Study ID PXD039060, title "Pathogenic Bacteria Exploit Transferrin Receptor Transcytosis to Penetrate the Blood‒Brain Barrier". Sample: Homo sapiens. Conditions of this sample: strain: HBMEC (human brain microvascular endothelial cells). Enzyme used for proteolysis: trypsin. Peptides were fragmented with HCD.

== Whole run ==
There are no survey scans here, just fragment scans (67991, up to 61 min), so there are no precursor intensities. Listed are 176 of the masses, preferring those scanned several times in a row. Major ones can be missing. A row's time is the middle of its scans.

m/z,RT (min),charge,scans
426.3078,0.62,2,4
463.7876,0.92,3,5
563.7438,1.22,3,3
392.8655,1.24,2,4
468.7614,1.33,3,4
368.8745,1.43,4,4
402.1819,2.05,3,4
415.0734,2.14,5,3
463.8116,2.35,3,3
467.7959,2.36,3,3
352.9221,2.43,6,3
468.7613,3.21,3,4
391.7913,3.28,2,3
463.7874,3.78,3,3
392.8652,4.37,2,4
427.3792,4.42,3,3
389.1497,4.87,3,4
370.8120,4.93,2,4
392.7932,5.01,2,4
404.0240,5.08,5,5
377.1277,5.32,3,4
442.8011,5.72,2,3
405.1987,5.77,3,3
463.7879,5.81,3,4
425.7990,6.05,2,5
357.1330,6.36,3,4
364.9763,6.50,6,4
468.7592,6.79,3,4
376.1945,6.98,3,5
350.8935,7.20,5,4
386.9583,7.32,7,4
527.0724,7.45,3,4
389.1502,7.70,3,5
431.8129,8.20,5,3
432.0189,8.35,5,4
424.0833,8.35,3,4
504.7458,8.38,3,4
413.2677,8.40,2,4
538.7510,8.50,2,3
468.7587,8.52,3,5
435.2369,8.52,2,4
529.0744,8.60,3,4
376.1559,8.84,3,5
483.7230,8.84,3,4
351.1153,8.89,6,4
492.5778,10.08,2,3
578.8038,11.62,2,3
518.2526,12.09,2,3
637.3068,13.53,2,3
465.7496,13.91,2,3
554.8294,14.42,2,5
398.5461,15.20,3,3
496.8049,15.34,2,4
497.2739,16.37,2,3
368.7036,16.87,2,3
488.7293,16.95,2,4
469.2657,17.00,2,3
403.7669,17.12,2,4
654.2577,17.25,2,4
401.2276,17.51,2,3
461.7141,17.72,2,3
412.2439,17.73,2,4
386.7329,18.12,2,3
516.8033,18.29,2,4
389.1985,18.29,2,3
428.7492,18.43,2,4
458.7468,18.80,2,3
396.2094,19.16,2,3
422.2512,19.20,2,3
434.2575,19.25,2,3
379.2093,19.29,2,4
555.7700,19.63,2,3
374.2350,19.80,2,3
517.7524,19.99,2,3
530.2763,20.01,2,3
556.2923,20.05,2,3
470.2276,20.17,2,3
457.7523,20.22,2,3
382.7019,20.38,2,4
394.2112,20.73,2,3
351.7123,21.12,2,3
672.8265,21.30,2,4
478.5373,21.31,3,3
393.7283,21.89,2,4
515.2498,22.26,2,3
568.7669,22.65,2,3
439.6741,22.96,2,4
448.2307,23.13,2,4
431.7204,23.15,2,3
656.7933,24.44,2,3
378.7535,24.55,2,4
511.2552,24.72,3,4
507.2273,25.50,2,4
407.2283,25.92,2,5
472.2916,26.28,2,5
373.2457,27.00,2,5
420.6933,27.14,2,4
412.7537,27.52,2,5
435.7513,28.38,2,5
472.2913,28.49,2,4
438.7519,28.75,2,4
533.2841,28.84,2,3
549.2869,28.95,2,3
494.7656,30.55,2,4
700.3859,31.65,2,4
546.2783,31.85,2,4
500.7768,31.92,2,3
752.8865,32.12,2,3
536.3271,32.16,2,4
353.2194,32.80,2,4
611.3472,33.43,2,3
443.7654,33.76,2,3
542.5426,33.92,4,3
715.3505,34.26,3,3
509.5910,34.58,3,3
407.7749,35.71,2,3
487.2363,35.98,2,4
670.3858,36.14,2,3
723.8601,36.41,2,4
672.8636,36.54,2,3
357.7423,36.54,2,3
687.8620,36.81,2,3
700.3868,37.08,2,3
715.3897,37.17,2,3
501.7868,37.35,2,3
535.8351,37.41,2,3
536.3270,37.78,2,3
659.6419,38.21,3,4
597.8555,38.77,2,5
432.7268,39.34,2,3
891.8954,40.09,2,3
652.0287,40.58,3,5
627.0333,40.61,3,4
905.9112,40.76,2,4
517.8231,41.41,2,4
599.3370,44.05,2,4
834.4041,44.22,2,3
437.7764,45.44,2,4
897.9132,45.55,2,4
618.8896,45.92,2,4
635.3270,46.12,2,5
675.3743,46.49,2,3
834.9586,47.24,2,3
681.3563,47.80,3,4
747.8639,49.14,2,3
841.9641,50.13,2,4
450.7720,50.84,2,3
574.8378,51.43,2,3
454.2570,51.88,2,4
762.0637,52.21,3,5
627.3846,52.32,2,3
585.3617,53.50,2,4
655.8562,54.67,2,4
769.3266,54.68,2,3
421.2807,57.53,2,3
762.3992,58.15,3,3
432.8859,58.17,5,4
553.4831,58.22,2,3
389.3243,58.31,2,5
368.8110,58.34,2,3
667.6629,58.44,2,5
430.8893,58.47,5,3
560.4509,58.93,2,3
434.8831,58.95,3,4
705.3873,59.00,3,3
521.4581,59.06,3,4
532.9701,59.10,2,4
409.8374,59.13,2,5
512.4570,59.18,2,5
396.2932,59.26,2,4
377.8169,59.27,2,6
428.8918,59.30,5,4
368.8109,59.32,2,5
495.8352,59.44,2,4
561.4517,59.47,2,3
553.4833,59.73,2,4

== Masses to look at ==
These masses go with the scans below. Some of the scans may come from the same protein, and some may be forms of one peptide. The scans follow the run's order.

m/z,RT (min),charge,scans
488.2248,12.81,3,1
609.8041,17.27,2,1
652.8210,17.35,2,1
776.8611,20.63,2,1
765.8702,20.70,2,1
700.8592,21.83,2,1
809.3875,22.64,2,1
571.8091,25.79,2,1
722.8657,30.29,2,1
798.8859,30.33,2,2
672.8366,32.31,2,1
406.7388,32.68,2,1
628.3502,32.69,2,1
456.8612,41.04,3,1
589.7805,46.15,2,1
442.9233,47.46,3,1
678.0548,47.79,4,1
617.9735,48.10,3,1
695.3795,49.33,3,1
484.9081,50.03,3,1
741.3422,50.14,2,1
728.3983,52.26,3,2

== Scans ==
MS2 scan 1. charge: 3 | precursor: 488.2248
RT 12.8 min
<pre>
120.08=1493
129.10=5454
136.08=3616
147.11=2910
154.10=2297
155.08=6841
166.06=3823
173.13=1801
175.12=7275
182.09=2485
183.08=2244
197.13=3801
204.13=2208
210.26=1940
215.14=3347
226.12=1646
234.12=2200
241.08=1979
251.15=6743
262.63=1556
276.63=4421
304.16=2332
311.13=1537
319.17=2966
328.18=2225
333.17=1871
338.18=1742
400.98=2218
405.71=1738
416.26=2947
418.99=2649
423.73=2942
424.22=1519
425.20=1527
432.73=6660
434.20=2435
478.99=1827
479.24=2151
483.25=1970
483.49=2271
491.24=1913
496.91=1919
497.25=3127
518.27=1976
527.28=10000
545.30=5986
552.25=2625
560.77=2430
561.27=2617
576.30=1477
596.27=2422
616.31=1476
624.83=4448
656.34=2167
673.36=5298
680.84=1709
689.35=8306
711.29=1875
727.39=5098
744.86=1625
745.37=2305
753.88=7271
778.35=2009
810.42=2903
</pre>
Peak assignments:
- 175.12: y1 +R
- 304.16: y2 +E
- 596.27: y4 +YE
- 711.29: y5 +D
- 552.25: b4
- 276.63: b4++
- 333.17: b5++ +L
- 434.20: b7++ +SD
- 425.20: b7-H2O++
- 136.08: imm(Y)
Best candidate: HREELSDYEER - 0.99

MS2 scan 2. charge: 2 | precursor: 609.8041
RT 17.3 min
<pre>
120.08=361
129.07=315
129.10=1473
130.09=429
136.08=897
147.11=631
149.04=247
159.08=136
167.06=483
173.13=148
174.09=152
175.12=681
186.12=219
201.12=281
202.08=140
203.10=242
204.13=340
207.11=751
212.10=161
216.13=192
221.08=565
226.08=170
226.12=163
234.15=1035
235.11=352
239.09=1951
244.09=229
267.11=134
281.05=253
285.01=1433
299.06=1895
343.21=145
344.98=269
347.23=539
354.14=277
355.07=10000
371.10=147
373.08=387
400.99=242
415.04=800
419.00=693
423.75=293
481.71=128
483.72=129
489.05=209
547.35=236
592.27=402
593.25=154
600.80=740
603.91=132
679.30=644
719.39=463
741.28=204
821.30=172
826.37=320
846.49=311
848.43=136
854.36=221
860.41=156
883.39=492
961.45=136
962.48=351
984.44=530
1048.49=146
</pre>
Peak assignments:
- 147.11: y1 +K
- 234.15: y2 +S
- 347.23: y3 +I
- 547.35: y5 +SI
- 719.39: y7 +GD
- 848.43: y8 +E
- 962.48: y9 +N
- 129.10: y1-H2O
- 130.09: y1-NH3
- 216.13: y2-H2O
- 354.14: b3-NH3
- 741.28: b7-H2O
- 854.36: b8-H2O
- 600.80: prec-H2O++
Best candidate: QQNEGDSIISK - 0.90
Probable co-eluting peptide: AYTGFSSNSER (2+, m/z 609.77): y1 175.12, b2 235.11, y5 592.27, y6 679.30, y7 826.37, y8 883.39, y9 984.44

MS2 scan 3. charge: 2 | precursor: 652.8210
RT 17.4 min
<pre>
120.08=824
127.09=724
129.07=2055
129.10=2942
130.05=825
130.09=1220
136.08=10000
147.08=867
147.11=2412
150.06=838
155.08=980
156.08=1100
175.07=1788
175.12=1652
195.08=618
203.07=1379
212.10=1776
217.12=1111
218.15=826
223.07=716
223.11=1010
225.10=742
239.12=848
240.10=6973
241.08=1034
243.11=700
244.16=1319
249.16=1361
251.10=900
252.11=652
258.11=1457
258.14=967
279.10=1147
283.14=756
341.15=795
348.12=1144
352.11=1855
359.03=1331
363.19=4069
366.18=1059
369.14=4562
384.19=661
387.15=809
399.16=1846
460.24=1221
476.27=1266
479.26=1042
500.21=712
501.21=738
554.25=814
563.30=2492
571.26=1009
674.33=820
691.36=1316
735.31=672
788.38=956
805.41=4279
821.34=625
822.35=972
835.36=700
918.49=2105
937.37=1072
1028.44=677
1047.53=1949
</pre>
Peak assignments:
- 147.11: y1 +K
- 363.19: y3 +SE
- 476.27: y4 +I
- 563.30: y5 +S
- 691.36: y6 +Q
- 805.41: y7 +N
- 918.49: y8 +L
- 1047.53: y9 +E
- 258.11: b2 +EQ
- 387.15: b3 +E
- 129.10: y1-H2O
- 130.09: y1-NH3
- 258.14: y2-H2O
- 674.33: y6-NH3
- 788.38: y7-NH3
- 240.10: b2-H2O
- 369.14: b3-H2O
Best candidate: EQELNQSISEK - 0.99

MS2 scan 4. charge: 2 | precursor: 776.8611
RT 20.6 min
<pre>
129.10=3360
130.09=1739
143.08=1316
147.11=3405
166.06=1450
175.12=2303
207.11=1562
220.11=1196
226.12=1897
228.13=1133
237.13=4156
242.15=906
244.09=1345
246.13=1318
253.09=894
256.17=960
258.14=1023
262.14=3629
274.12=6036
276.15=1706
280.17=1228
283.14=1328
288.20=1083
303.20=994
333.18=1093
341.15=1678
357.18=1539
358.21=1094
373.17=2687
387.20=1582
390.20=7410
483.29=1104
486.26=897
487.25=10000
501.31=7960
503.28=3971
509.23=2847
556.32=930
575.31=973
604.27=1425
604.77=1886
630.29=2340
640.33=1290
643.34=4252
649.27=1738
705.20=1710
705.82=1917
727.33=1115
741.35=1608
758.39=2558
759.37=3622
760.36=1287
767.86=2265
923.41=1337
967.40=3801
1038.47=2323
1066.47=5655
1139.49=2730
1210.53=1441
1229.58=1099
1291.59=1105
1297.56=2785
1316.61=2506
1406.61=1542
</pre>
Peak assignments:
- 147.11: y1 +K
- 262.14: y2 +D
- 390.20: y3 +Q
- 487.25: y4 +P
- 923.41: y8
- 1139.49: y10 +SE
- 1210.53: y11 +A
- 1297.56: y12 +S
- 649.27: y12++
- 705.82: y13++ +L
- 741.35: y14++ +A
- 143.08: b2 +AA
- 256.17: b3 +L
- 967.40: b10
- 1066.47: b11 +V
- 1291.59: b13 +PQ
- 1406.61: b14 +D
- 129.10: y1-H2O
- 130.09: y1-NH3
- 373.17: y3-NH3
- 1038.47: a11
- 767.86: prec-H2O++
- 226.12: int. PQ
- 244.09: int. QD
- 341.15: int. PQD
Best candidate: AALSASEGEEVPQDK, carrying a sodium ion in place of a proton (+21.982 Da) at an undetermined site - 0.90

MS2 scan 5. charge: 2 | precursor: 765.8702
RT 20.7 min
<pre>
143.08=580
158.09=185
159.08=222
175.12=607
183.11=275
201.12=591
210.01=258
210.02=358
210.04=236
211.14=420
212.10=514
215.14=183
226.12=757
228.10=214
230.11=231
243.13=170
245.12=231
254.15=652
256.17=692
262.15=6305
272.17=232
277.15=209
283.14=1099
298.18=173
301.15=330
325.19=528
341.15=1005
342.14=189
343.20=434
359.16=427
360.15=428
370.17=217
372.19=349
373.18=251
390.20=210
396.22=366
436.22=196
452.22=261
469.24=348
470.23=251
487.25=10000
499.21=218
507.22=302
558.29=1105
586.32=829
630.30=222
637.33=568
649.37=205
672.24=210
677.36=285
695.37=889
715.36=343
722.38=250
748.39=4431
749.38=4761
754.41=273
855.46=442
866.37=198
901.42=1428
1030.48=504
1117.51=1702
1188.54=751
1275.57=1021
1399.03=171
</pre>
Compared with scan 4, this peptide measures about 21.98 Da lighter. The peaks in common include that scan's b2, b3, y3 and y4. Shifted by that mass: scan 4's y8 to 901.42, y10 to 1117.51, y11 to 1188.54, y12 to 1275.57.
Peak assignments:
- 390.20: y3 +QDK
- 487.25: y4 +P
- 586.32: y5 +V
- 715.36: y6 +E
- 901.42: y8 +GE
- 1030.48: y9 +E
- 1117.51: y10 +S
- 1188.54: y11 +A
- 1275.57: y12 +S
- 143.08: b2 +AA
- 256.17: b3 +L
- 343.20: b4 +S
- 630.30: b7 +ASE
- 372.19: y3-H2O
- 373.18: y3-NH3
- 469.24: y4-H2O
- 470.23: y4-NH3
- 325.19: b4-H2O
- 396.22: b5-H2O
- 159.08: int. SA
- 183.11: int. LS-H2O
- 201.12: int. LS
- 226.12: int. PQ
- 341.15: int. PQD
Best candidate: AALSASEGEEVPQDK - 0.99

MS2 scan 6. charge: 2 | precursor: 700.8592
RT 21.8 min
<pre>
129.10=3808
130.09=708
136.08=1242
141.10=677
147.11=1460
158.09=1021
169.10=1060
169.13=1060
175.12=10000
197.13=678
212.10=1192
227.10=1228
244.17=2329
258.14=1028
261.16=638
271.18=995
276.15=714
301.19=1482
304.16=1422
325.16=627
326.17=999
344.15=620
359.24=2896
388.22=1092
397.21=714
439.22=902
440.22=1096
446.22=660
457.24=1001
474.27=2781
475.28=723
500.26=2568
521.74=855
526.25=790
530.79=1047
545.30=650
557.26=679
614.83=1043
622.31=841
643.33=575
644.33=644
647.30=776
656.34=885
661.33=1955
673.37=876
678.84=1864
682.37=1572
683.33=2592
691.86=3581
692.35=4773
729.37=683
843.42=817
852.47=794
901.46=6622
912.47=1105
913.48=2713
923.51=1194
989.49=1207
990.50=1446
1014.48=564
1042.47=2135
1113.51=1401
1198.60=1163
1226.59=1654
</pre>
Peak assignments:
- 175.12: y1 +R
- 359.24: y3 +AL
- 673.37: y7
- 901.46: y9 +PM
- 500.26: b5
- 1042.47: b11
- 521.74: b11++
- 1113.51: b12 +A
- 557.26: b12++
- 1226.59: b13 +L
- 158.09: y1-NH3
- 271.18: y2-NH3
- 656.34: y7-NH3
- 212.10: b3-H2O
- 1014.48: a11
- 1198.60: a13
- 691.86: prec-H2O++
- 692.35: prec-NH3++
Best candidate: GTANRPMGAGEALR - 0.99

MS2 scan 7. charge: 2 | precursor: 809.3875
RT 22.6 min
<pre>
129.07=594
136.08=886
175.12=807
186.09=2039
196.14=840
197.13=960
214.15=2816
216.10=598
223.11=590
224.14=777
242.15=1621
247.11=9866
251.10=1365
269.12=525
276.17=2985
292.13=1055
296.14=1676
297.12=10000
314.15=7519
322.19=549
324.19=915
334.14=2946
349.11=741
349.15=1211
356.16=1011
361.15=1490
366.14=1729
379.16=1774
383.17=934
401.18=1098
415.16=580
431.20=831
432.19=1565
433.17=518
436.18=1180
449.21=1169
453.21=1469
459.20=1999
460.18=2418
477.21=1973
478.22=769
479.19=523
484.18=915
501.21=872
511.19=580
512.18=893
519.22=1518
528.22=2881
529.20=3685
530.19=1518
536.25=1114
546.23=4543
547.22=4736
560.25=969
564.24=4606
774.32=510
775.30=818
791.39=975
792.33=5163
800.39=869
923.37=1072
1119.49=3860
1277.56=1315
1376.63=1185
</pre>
Peak assignments:
- 175.12: y1 +R
- 276.17: y2 +T
- 478.22: y4 +SD
- 923.37: y8
- 1119.49: y10 +PV
- 560.25: y10++
- 1277.56: y12 +GT
- 1376.63: y13 +V
- 242.15: b2 +QI
- 224.14: b2-H2O
- 324.19: b3-NH3
- 214.15: a2
- 800.39: prec-H2O++
Best candidate: QIVGTPVNSEDSDTR - 0.90

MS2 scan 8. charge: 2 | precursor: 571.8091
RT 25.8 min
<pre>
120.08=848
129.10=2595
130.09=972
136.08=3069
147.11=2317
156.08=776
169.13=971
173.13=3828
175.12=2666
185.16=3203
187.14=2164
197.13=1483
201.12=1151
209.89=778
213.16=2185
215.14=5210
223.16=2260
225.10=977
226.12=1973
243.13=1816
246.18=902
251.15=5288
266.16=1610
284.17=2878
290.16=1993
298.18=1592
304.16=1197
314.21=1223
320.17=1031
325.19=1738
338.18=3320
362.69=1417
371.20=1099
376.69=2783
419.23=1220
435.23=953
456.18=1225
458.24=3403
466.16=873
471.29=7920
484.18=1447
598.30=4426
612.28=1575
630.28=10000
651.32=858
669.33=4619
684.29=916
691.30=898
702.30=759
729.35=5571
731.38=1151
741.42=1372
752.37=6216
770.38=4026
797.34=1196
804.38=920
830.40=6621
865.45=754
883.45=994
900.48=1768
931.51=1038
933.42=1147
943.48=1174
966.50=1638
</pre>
Peak assignments:
- 147.11: y1 +K
- 246.18: y2 +V
- 471.29: y4 +PQ
- 900.48: y8
- 243.13: b2 +LE
- 129.10: y1-H2O
- 130.09: y1-NH3
- 883.45: y8-NH3
- 215.14: a2
Best candidate: LEDNSIPQVK - 0.70

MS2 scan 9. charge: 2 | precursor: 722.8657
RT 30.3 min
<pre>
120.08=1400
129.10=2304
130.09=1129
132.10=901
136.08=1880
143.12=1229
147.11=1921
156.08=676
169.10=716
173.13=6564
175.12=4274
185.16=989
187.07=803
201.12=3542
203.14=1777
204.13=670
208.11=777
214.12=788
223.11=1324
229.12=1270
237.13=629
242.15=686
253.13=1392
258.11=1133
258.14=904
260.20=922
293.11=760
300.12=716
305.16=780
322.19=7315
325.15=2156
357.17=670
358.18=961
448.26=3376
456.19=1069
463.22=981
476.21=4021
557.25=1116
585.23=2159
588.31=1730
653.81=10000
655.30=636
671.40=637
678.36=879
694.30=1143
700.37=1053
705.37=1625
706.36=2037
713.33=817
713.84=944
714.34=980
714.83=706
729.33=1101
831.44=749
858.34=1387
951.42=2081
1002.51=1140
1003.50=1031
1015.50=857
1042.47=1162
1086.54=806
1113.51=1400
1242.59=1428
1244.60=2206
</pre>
Peak assignments:
- 132.10: y1 +L
- 203.14: y2 +A
- 1015.50: y10
- 1086.54: y11 +A
- 1244.60: y13 +GT
- 201.12: b2 +SI
- 258.14: b3 +G
- 700.37: b7
- 1242.59: b13
- 173.13: a2
- 714.34: prec-NH3++
Best candidate: SIGTANRPMGAGEAL - 0.99

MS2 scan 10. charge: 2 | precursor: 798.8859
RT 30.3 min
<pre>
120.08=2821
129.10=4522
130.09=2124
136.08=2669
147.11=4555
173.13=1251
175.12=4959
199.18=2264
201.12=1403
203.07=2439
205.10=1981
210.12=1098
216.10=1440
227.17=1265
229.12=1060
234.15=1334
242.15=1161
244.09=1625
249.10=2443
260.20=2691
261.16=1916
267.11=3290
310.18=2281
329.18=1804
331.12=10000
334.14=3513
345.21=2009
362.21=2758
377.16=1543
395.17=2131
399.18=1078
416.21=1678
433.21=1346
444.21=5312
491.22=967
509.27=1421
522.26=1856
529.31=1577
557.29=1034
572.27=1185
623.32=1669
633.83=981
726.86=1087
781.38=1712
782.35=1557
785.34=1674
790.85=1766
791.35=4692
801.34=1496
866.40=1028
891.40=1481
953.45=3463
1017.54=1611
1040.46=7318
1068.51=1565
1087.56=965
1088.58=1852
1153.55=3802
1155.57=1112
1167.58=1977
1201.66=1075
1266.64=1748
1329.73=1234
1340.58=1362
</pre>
Peak assignments:
- 147.11: y1 +K
- 261.16: y2 +N
- 362.21: y3 +T
- 509.27: y4 +F
- 623.32: y5 +N
- 866.40: y7 +NE
- 1040.46: y9 +SS
- 1153.55: y10 +L
- 1266.64: y11 +L
- 633.83: y11++
- 203.07: b2 +SD
- 331.12: b3 +Q
- 444.21: b4 +L
- 557.29: b5 +L
- 129.10: y1-H2O
- 130.09: y1-NH3
- 416.21: a4
- 120.08: imm(F)
Best candidate: SDQLLSSNENFTNK - 0.90

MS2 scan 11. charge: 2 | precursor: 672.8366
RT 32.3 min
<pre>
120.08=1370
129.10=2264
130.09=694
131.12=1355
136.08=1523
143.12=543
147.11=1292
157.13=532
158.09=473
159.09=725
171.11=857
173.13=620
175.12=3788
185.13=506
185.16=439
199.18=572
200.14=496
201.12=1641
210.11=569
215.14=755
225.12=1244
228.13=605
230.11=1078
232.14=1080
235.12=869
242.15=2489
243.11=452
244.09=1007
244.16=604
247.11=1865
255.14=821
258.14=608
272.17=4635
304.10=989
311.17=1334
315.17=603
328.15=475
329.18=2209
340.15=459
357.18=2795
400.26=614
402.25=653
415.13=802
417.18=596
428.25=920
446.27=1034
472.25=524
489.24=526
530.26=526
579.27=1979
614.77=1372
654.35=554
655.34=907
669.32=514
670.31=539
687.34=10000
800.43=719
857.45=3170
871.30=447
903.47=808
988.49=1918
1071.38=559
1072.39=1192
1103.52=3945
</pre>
Peak assignments:
- 175.12: y1 +R
- 232.14: y2 +G
- 489.24: y5 +GAE
- 687.34: y7 +PT
- 800.43: y8 +L
- 857.45: y9 +G
- 988.49: y10 +M
- 1103.52: y11 +D
- 242.15: b2 +LQ
- 357.18: b3 +D
- 158.09: y1-NH3
- 670.31: y7-NH3
- 225.12: b2-NH3
- 340.15: b3-NH3
- 329.18: a3
- 143.12: int. GL-CO
- 171.11: int. GL
- 230.11: int. TGA
- 244.09: int. QD
- 304.10: int. DMG
- 417.18: int. DMGL
Best candidate: LQDMGLPTGAEGR - 0.99

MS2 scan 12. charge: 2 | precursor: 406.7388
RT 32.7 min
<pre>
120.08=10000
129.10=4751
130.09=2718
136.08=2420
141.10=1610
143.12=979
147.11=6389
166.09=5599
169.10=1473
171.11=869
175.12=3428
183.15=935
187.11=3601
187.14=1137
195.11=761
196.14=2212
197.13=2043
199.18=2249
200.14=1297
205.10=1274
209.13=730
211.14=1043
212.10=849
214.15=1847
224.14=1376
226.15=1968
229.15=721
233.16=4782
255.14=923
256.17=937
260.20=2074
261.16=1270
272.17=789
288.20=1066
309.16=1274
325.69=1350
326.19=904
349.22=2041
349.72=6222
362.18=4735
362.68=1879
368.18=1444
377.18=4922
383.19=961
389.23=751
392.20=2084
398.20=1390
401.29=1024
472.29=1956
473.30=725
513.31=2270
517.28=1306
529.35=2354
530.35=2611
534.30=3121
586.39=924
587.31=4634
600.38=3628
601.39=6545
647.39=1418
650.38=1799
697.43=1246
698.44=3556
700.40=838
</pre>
Peak assignments: no assignments
Best candidate: no reliable match

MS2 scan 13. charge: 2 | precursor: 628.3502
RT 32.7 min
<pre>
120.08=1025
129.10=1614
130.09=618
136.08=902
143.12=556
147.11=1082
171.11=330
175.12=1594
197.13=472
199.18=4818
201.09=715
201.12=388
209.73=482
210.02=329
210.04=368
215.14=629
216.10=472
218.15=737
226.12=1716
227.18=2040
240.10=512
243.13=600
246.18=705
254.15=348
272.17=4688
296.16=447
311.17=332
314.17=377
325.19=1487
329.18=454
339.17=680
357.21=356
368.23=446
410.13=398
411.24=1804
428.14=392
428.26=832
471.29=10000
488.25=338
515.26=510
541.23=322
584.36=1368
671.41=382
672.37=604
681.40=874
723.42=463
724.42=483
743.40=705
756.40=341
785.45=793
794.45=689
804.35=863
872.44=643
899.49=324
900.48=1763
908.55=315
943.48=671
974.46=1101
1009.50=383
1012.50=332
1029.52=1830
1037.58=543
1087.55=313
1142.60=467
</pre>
Peak assignments:
- 147.11: y1 +K
- 246.18: y2 +V
- 471.29: y4 +PQ
- 671.41: y6 +SI
- 785.45: y7 +N
- 900.48: y8 +D
- 1029.52: y9 +E
- 515.26: y9++
- 1142.60: y10 +L
- 227.18: b2 +IL
- 129.10: y1-H2O
- 130.09: y1-NH3
- 357.21: y3-NH3
- 1012.50: y9-NH3
- 199.18: a2
- 201.12: int. SI
- 215.14: int. LE-CO
- 226.12: int. PQ
- 243.13: int. LE
- 325.19: int. PQV
Best candidate: ILEDNSIPQVK - 0.99

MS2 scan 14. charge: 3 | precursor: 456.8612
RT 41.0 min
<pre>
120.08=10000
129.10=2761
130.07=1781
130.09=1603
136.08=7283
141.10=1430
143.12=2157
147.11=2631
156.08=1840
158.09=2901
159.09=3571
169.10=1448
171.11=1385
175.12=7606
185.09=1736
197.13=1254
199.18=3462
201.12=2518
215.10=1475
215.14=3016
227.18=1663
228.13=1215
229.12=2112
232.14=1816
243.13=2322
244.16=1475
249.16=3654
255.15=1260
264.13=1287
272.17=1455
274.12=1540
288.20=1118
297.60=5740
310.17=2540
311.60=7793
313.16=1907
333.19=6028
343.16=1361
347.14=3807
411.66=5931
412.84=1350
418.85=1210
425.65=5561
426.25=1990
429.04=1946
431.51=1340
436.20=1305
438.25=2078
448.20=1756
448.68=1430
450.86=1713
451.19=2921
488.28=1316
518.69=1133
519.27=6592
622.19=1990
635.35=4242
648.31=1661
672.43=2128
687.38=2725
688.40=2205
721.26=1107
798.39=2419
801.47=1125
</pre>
Peak assignments:
- 175.12: y1 +R
- 232.14: y2 +G
- 333.19: y3 +T
- 519.27: y4 +W
- 648.31: y5 +E
- 418.85: y10+++
- 622.19: b5
- 721.26: b6 +V
- 158.09: y1-NH3
- 448.68: y7-H2O++
- 450.86: prec-H2O+++
- 451.19: prec-NH3+++
- 159.09: imm(W)
Best candidate: NPWGEVEWTGR with a calcium ion in place of two protons (+37.947 Da) (unlocalised) - 0.90

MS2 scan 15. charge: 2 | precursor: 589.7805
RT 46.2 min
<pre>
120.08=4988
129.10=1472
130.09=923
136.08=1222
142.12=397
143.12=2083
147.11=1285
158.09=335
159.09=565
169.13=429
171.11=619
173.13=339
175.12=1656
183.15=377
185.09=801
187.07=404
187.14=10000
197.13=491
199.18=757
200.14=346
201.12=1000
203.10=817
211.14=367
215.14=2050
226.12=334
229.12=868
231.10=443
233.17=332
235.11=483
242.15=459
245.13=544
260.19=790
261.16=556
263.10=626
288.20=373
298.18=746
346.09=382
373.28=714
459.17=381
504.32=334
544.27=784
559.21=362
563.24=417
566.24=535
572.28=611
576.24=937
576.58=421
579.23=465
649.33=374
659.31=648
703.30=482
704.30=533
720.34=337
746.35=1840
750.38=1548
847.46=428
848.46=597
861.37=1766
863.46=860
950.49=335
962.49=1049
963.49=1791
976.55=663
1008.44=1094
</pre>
Peak assignments:
- 175.12: y1 +R
- 572.28: y4 +YSF
- 659.31: y5 +S
- 746.35: y6 +S
- 861.37: y7 +D
- 1008.44: y8 +F
- 171.11: b2 +GL
- 158.09: y1-NH3
- 143.12: a2
- 120.08: imm(F)
- 136.08: imm(Y)
Best candidate: GLFDSSYSFR - 0.99

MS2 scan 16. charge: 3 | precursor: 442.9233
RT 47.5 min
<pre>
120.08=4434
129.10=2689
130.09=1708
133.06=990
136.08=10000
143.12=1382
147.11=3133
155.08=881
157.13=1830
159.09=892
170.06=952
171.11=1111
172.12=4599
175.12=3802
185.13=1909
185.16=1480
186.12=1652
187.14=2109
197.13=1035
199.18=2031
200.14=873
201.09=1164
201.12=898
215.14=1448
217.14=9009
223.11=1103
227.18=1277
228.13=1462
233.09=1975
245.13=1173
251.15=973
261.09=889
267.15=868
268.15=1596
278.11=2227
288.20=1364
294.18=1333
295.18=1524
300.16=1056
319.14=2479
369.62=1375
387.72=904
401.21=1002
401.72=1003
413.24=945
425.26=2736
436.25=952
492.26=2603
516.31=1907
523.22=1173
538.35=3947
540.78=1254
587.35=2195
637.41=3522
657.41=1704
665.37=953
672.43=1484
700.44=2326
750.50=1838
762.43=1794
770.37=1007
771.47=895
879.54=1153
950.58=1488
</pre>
Peak assignments:
- 175.12: y1 +R
- 288.20: y2 +I
- 425.26: y3 +H
- 538.35: y4 +I
- 637.41: y5 +V
- 750.50: y6 +I
- 879.54: y7 +E
- 950.58: y8 +A
- 278.11: b2 +YN
- 261.09: b2-NH3
- 300.16: int. VAE
- 413.24: int. VAEI
- 136.08: imm(Y)
Best candidate: YNVAEIVIHIR - 0.99

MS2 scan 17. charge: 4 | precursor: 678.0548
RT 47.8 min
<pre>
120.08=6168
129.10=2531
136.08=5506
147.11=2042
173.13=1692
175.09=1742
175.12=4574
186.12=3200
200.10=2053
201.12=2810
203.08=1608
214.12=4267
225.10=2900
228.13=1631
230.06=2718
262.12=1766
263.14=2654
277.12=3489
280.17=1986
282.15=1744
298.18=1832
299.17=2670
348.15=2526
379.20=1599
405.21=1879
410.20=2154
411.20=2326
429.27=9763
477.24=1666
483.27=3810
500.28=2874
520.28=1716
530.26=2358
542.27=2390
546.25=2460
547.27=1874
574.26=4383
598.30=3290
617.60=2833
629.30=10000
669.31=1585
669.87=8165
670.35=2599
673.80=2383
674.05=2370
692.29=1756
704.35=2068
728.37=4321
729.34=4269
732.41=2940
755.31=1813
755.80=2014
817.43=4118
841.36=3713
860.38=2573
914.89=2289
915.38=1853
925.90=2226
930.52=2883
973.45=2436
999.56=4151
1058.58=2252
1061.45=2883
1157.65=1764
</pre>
Peak assignments:
- 175.12: y1 +R
- 405.21: y3 +TE
- 542.27: y4 +H
- 629.30: y5 +S
- 728.37: y6 +V
- 973.45: y8 +NM
- 225.10: b2 +HS
- 411.20: b4 +SV
- 574.26: b5 +Y
- 755.31: b13++
- 925.90: b16++ +VQN
- 673.80: prec-NH3++++
- 299.17: int. AVQ
- 136.08: imm(Y)
- 674.05: prec-NH3++++ isotope
Best candidate: HSSVYPTQEELEAVQNMVSHTER plus a calcium ion in place of two protons (+37.947 Da), site not determined - 0.90

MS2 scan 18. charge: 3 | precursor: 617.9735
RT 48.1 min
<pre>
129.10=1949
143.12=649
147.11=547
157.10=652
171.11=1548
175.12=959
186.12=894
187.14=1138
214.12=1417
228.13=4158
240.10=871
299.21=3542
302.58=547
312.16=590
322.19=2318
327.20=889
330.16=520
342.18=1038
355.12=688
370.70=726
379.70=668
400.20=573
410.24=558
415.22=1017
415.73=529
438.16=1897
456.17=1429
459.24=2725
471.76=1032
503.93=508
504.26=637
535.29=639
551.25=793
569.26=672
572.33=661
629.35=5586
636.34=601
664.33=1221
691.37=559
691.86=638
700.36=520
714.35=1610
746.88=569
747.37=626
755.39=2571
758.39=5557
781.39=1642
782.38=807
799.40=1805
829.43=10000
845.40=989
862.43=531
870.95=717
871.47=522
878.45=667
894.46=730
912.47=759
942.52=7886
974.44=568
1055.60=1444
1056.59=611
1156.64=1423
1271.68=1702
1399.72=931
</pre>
Peak assignments:
- 147.11: y1 +K
- 535.29: y5
- 664.33: y6 +E
- 878.45: y8 +TI
- 504.26: y9++ +E
- 186.12: b3++ +TIR
- 714.35: b6 +PMD
- 845.40: b7 +M
- 974.44: b8 +E
- 129.10: y1-H2O
- 187.14: a2
Best candidate: TIRPMDMETIEASVMK - 0.90
Probable co-eluting peptide: IGGVQQDTILAEGLHFR (3+, m/z 618.67): b2 171.11, y1 175.12, b3 228.13, y2 322.19, b4 327.20, y3 459.24, y4 572.33, y5 629.35, y6 758.39, b8 799.40, y7 829.43, b9 912.47, y8 942.52, y9 1055.60, y10 1156.64, y11 1271.68, y12 1399.72

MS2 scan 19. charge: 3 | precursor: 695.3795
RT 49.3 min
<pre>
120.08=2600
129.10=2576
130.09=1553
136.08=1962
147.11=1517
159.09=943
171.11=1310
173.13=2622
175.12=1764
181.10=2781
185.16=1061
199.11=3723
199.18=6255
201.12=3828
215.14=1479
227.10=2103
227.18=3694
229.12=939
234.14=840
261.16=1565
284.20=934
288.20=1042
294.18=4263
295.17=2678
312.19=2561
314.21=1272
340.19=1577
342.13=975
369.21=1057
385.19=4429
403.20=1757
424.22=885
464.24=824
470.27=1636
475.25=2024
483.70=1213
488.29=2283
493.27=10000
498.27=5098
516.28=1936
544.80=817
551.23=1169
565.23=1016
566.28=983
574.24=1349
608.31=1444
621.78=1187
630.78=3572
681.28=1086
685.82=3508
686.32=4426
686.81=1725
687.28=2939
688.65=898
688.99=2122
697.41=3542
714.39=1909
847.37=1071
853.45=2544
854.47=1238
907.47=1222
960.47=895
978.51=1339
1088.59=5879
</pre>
Peak assignments:
- 147.11: y1 +K
- 234.14: y2 +S
- 1088.59: y9
- 544.80: y9++
- 714.39: y12++ +PEL
- 227.18: b2 +LI
- 129.10: y1-H2O
- 130.09: y1-NH3
- 978.51: b9-H2O
- 199.18: a2
- 136.08: imm(Y)
Best candidate: LIVSEDPELPYMRPPLSK - 0.85

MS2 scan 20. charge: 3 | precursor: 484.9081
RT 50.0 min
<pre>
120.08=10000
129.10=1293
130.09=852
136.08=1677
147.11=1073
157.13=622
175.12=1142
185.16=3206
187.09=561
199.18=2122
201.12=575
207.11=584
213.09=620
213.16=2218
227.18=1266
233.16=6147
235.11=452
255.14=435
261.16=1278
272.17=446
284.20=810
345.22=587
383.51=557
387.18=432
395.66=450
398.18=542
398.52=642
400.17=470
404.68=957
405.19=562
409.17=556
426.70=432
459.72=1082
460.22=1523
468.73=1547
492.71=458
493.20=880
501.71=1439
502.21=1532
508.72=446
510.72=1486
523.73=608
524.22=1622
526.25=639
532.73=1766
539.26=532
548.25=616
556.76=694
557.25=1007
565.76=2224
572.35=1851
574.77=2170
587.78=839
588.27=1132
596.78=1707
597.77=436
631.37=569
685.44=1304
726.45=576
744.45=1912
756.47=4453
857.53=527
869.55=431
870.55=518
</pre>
Peak assignments: no assignments
Best candidate: not identified

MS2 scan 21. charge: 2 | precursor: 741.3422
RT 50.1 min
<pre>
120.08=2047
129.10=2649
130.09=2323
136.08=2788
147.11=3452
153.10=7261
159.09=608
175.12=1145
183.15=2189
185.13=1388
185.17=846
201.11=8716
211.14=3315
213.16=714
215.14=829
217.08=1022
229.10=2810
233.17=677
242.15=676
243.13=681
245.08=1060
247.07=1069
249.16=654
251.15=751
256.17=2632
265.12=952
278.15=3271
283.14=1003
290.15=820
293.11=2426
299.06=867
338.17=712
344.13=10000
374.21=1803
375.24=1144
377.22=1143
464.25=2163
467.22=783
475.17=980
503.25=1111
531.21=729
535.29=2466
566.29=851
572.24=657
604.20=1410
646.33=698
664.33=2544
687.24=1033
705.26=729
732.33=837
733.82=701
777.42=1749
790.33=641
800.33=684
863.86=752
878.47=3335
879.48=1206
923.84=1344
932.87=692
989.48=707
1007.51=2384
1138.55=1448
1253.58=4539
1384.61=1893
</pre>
Against scan 18, the neutral mass is about 370.23 Da lighter. The peaks in common include scan 18's y1, y5, y6 and y8. Shifted by that mass: that scan's b6 to 344.13 (b3 here), b7 to 475.17 (b4 here).
Peak assignments:
- 147.11: y1 +K
- 278.15: y2 +M
- 377.22: y3 +V
- 464.25: y4 +S
- 535.29: y5 +A
- 664.33: y6 +E
- 777.42: y7 +I
- 878.47: y8 +T
- 1007.51: y9 +E
- 1138.55: y10 +M
- 1253.58: y11 +D
- 1384.61: y12 +M
- 229.10: b2 +PM
- 344.13: b3 +D
- 475.17: b4 +M
- 705.26: b6 +ET
- 129.10: y1-H2O
- 130.09: y1-NH3
- 646.33: y6-H2O
- 800.33: b7-H2O
- 201.11: a2
- 732.33: prec-H2O++
- 215.14: int. TI
- 243.13: int. IE
- 247.07: int. MD
Best candidate: PMDMETIEASVMK - 0.99

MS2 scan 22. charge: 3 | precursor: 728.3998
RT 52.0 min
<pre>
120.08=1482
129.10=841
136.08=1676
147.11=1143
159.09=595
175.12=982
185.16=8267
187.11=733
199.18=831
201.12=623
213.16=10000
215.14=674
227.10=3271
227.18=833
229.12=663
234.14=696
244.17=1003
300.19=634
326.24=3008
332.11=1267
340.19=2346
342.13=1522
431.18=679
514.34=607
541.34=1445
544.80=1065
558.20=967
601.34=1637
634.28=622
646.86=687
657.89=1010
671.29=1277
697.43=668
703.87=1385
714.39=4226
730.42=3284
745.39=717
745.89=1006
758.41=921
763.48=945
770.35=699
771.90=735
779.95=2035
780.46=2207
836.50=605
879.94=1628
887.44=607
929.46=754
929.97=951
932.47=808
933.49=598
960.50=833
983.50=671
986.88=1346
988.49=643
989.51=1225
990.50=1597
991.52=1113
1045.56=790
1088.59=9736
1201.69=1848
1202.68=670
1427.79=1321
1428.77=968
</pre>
Relative to scan 19, this peptide measures about 99.06 Da heavier. Recurring here: scan 19's y1, y2, y9, y9++ and y12++. Shifted by that mass: that scan's b2 to 326.24 (b3 here).
Peak assignments:
- 147.11: y1 +K
- 234.14: y2 +S
- 541.34: y5 +PPL
- 697.43: y6 +R
- 991.52: y8 +YM
- 1088.59: y9 +P
- 544.80: y9++
- 1201.69: y10 +L
- 601.34: y10++
- 1427.79: y12 +PE
- 714.39: y12++
- 771.90: y13++ +D
- 879.94: y15++ +SE
- 929.46: y16++ +V
- 213.16: b2 +VL
- 326.24: b3 +I
- 129.10: y1-H2O
- 185.16: a2
- 187.11: int. VS
- 199.18: int. LI-CO
- 201.12: int. LS
- 227.10: int. PE
- 227.18: int. LI
- 300.19: int. IVS
- 332.11: int. SED
- 340.19: int. PEL
- 342.13: int. EDP
- 431.18: int. VSED
- 136.08: imm(Y)
- 929.97: y16++ isotope
Best candidate: VLIVSEDPELPYMRPPLSK - 0.99

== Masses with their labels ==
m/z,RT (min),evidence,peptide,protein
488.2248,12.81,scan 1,HREELSDYEER,TRIP11
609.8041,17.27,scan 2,QQNEGDSIISK,TRIP11
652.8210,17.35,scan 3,EQELNQSISEK,TRIP11
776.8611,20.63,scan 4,"AALSASEGEEVPQDK plus a sodium ion in place of a proton (+21.982 Da), site not determined",AIFM1
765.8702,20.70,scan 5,AALSASEGEEVPQDK,AIFM1
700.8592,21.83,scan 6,GTANRPMGAGEALR,ILF3
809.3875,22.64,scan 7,QIVGTPVNSEDSDTR,DNTTIP2
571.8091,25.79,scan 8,LEDNSIPQVK (uncertain),"PDHB, if the peptide is right"
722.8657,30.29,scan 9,SIGTANRPMGAGEAL,ILF3
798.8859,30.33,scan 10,SDQLLSSNENFTNK,TRIP11
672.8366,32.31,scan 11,LQDMGLPTGAEGR,ILF3
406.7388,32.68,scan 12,unknown,-
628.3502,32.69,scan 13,ILEDNSIPQVK,PDHB
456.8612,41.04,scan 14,NPWGEVEWTGR with a calcium ion in place of two protons (+37.947 Da); the site is not settled,CAPN2
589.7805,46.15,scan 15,GLFDSSYSFR,PPT2
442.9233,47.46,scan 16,YNVAEIVIHIR,NUF2
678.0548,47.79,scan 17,"HSSVYPTQEELEAVQNMVSHTER, carrying a calcium ion in place of two protons (+37.947 Da) at an undetermined site",ILF3
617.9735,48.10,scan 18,TIRPMDMETIEASVMK,PDHB
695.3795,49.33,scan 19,LIVSEDPELPYMRPPLSK,AIFM1
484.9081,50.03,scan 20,unknown,-
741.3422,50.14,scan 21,PMDMETIEASVMK,PDHB
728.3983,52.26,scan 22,VLIVSEDPELPYMRPPLSK,AIFM1

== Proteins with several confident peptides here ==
- Scans 1, 2, 3 and 10: 4 peptides of Thyroid receptor-interacting protein 11 (TRIP11, Q15643). These scans cover residues 254-264, 480-490, 521-531 and 1420-1433 of its 1979 residues.
- Scans 4, 5, 19 and 22: 3 peptides of Apoptosis-inducing factor 1, mitochondrial (AIFM1, O95831). These scans cover residues 113-127 and 159-177 of its 613 residues.
- Scans 6, 9, 11 and 17: 4 peptides of Interleukin enhancer-binding factor 3 (ILF3, Q12906). These scans cover residues 18-40, 258-273 and 462-474 of its 894 residues.
- Scans 13, 18 and 21: 3 peptides of Pyruvate dehydrogenase E1 component subunit beta, mitochondrial (PDHB, P11177). These scans cover residues 270-285 and 337-347 of its 359 residues. Scan 8 may belong here too.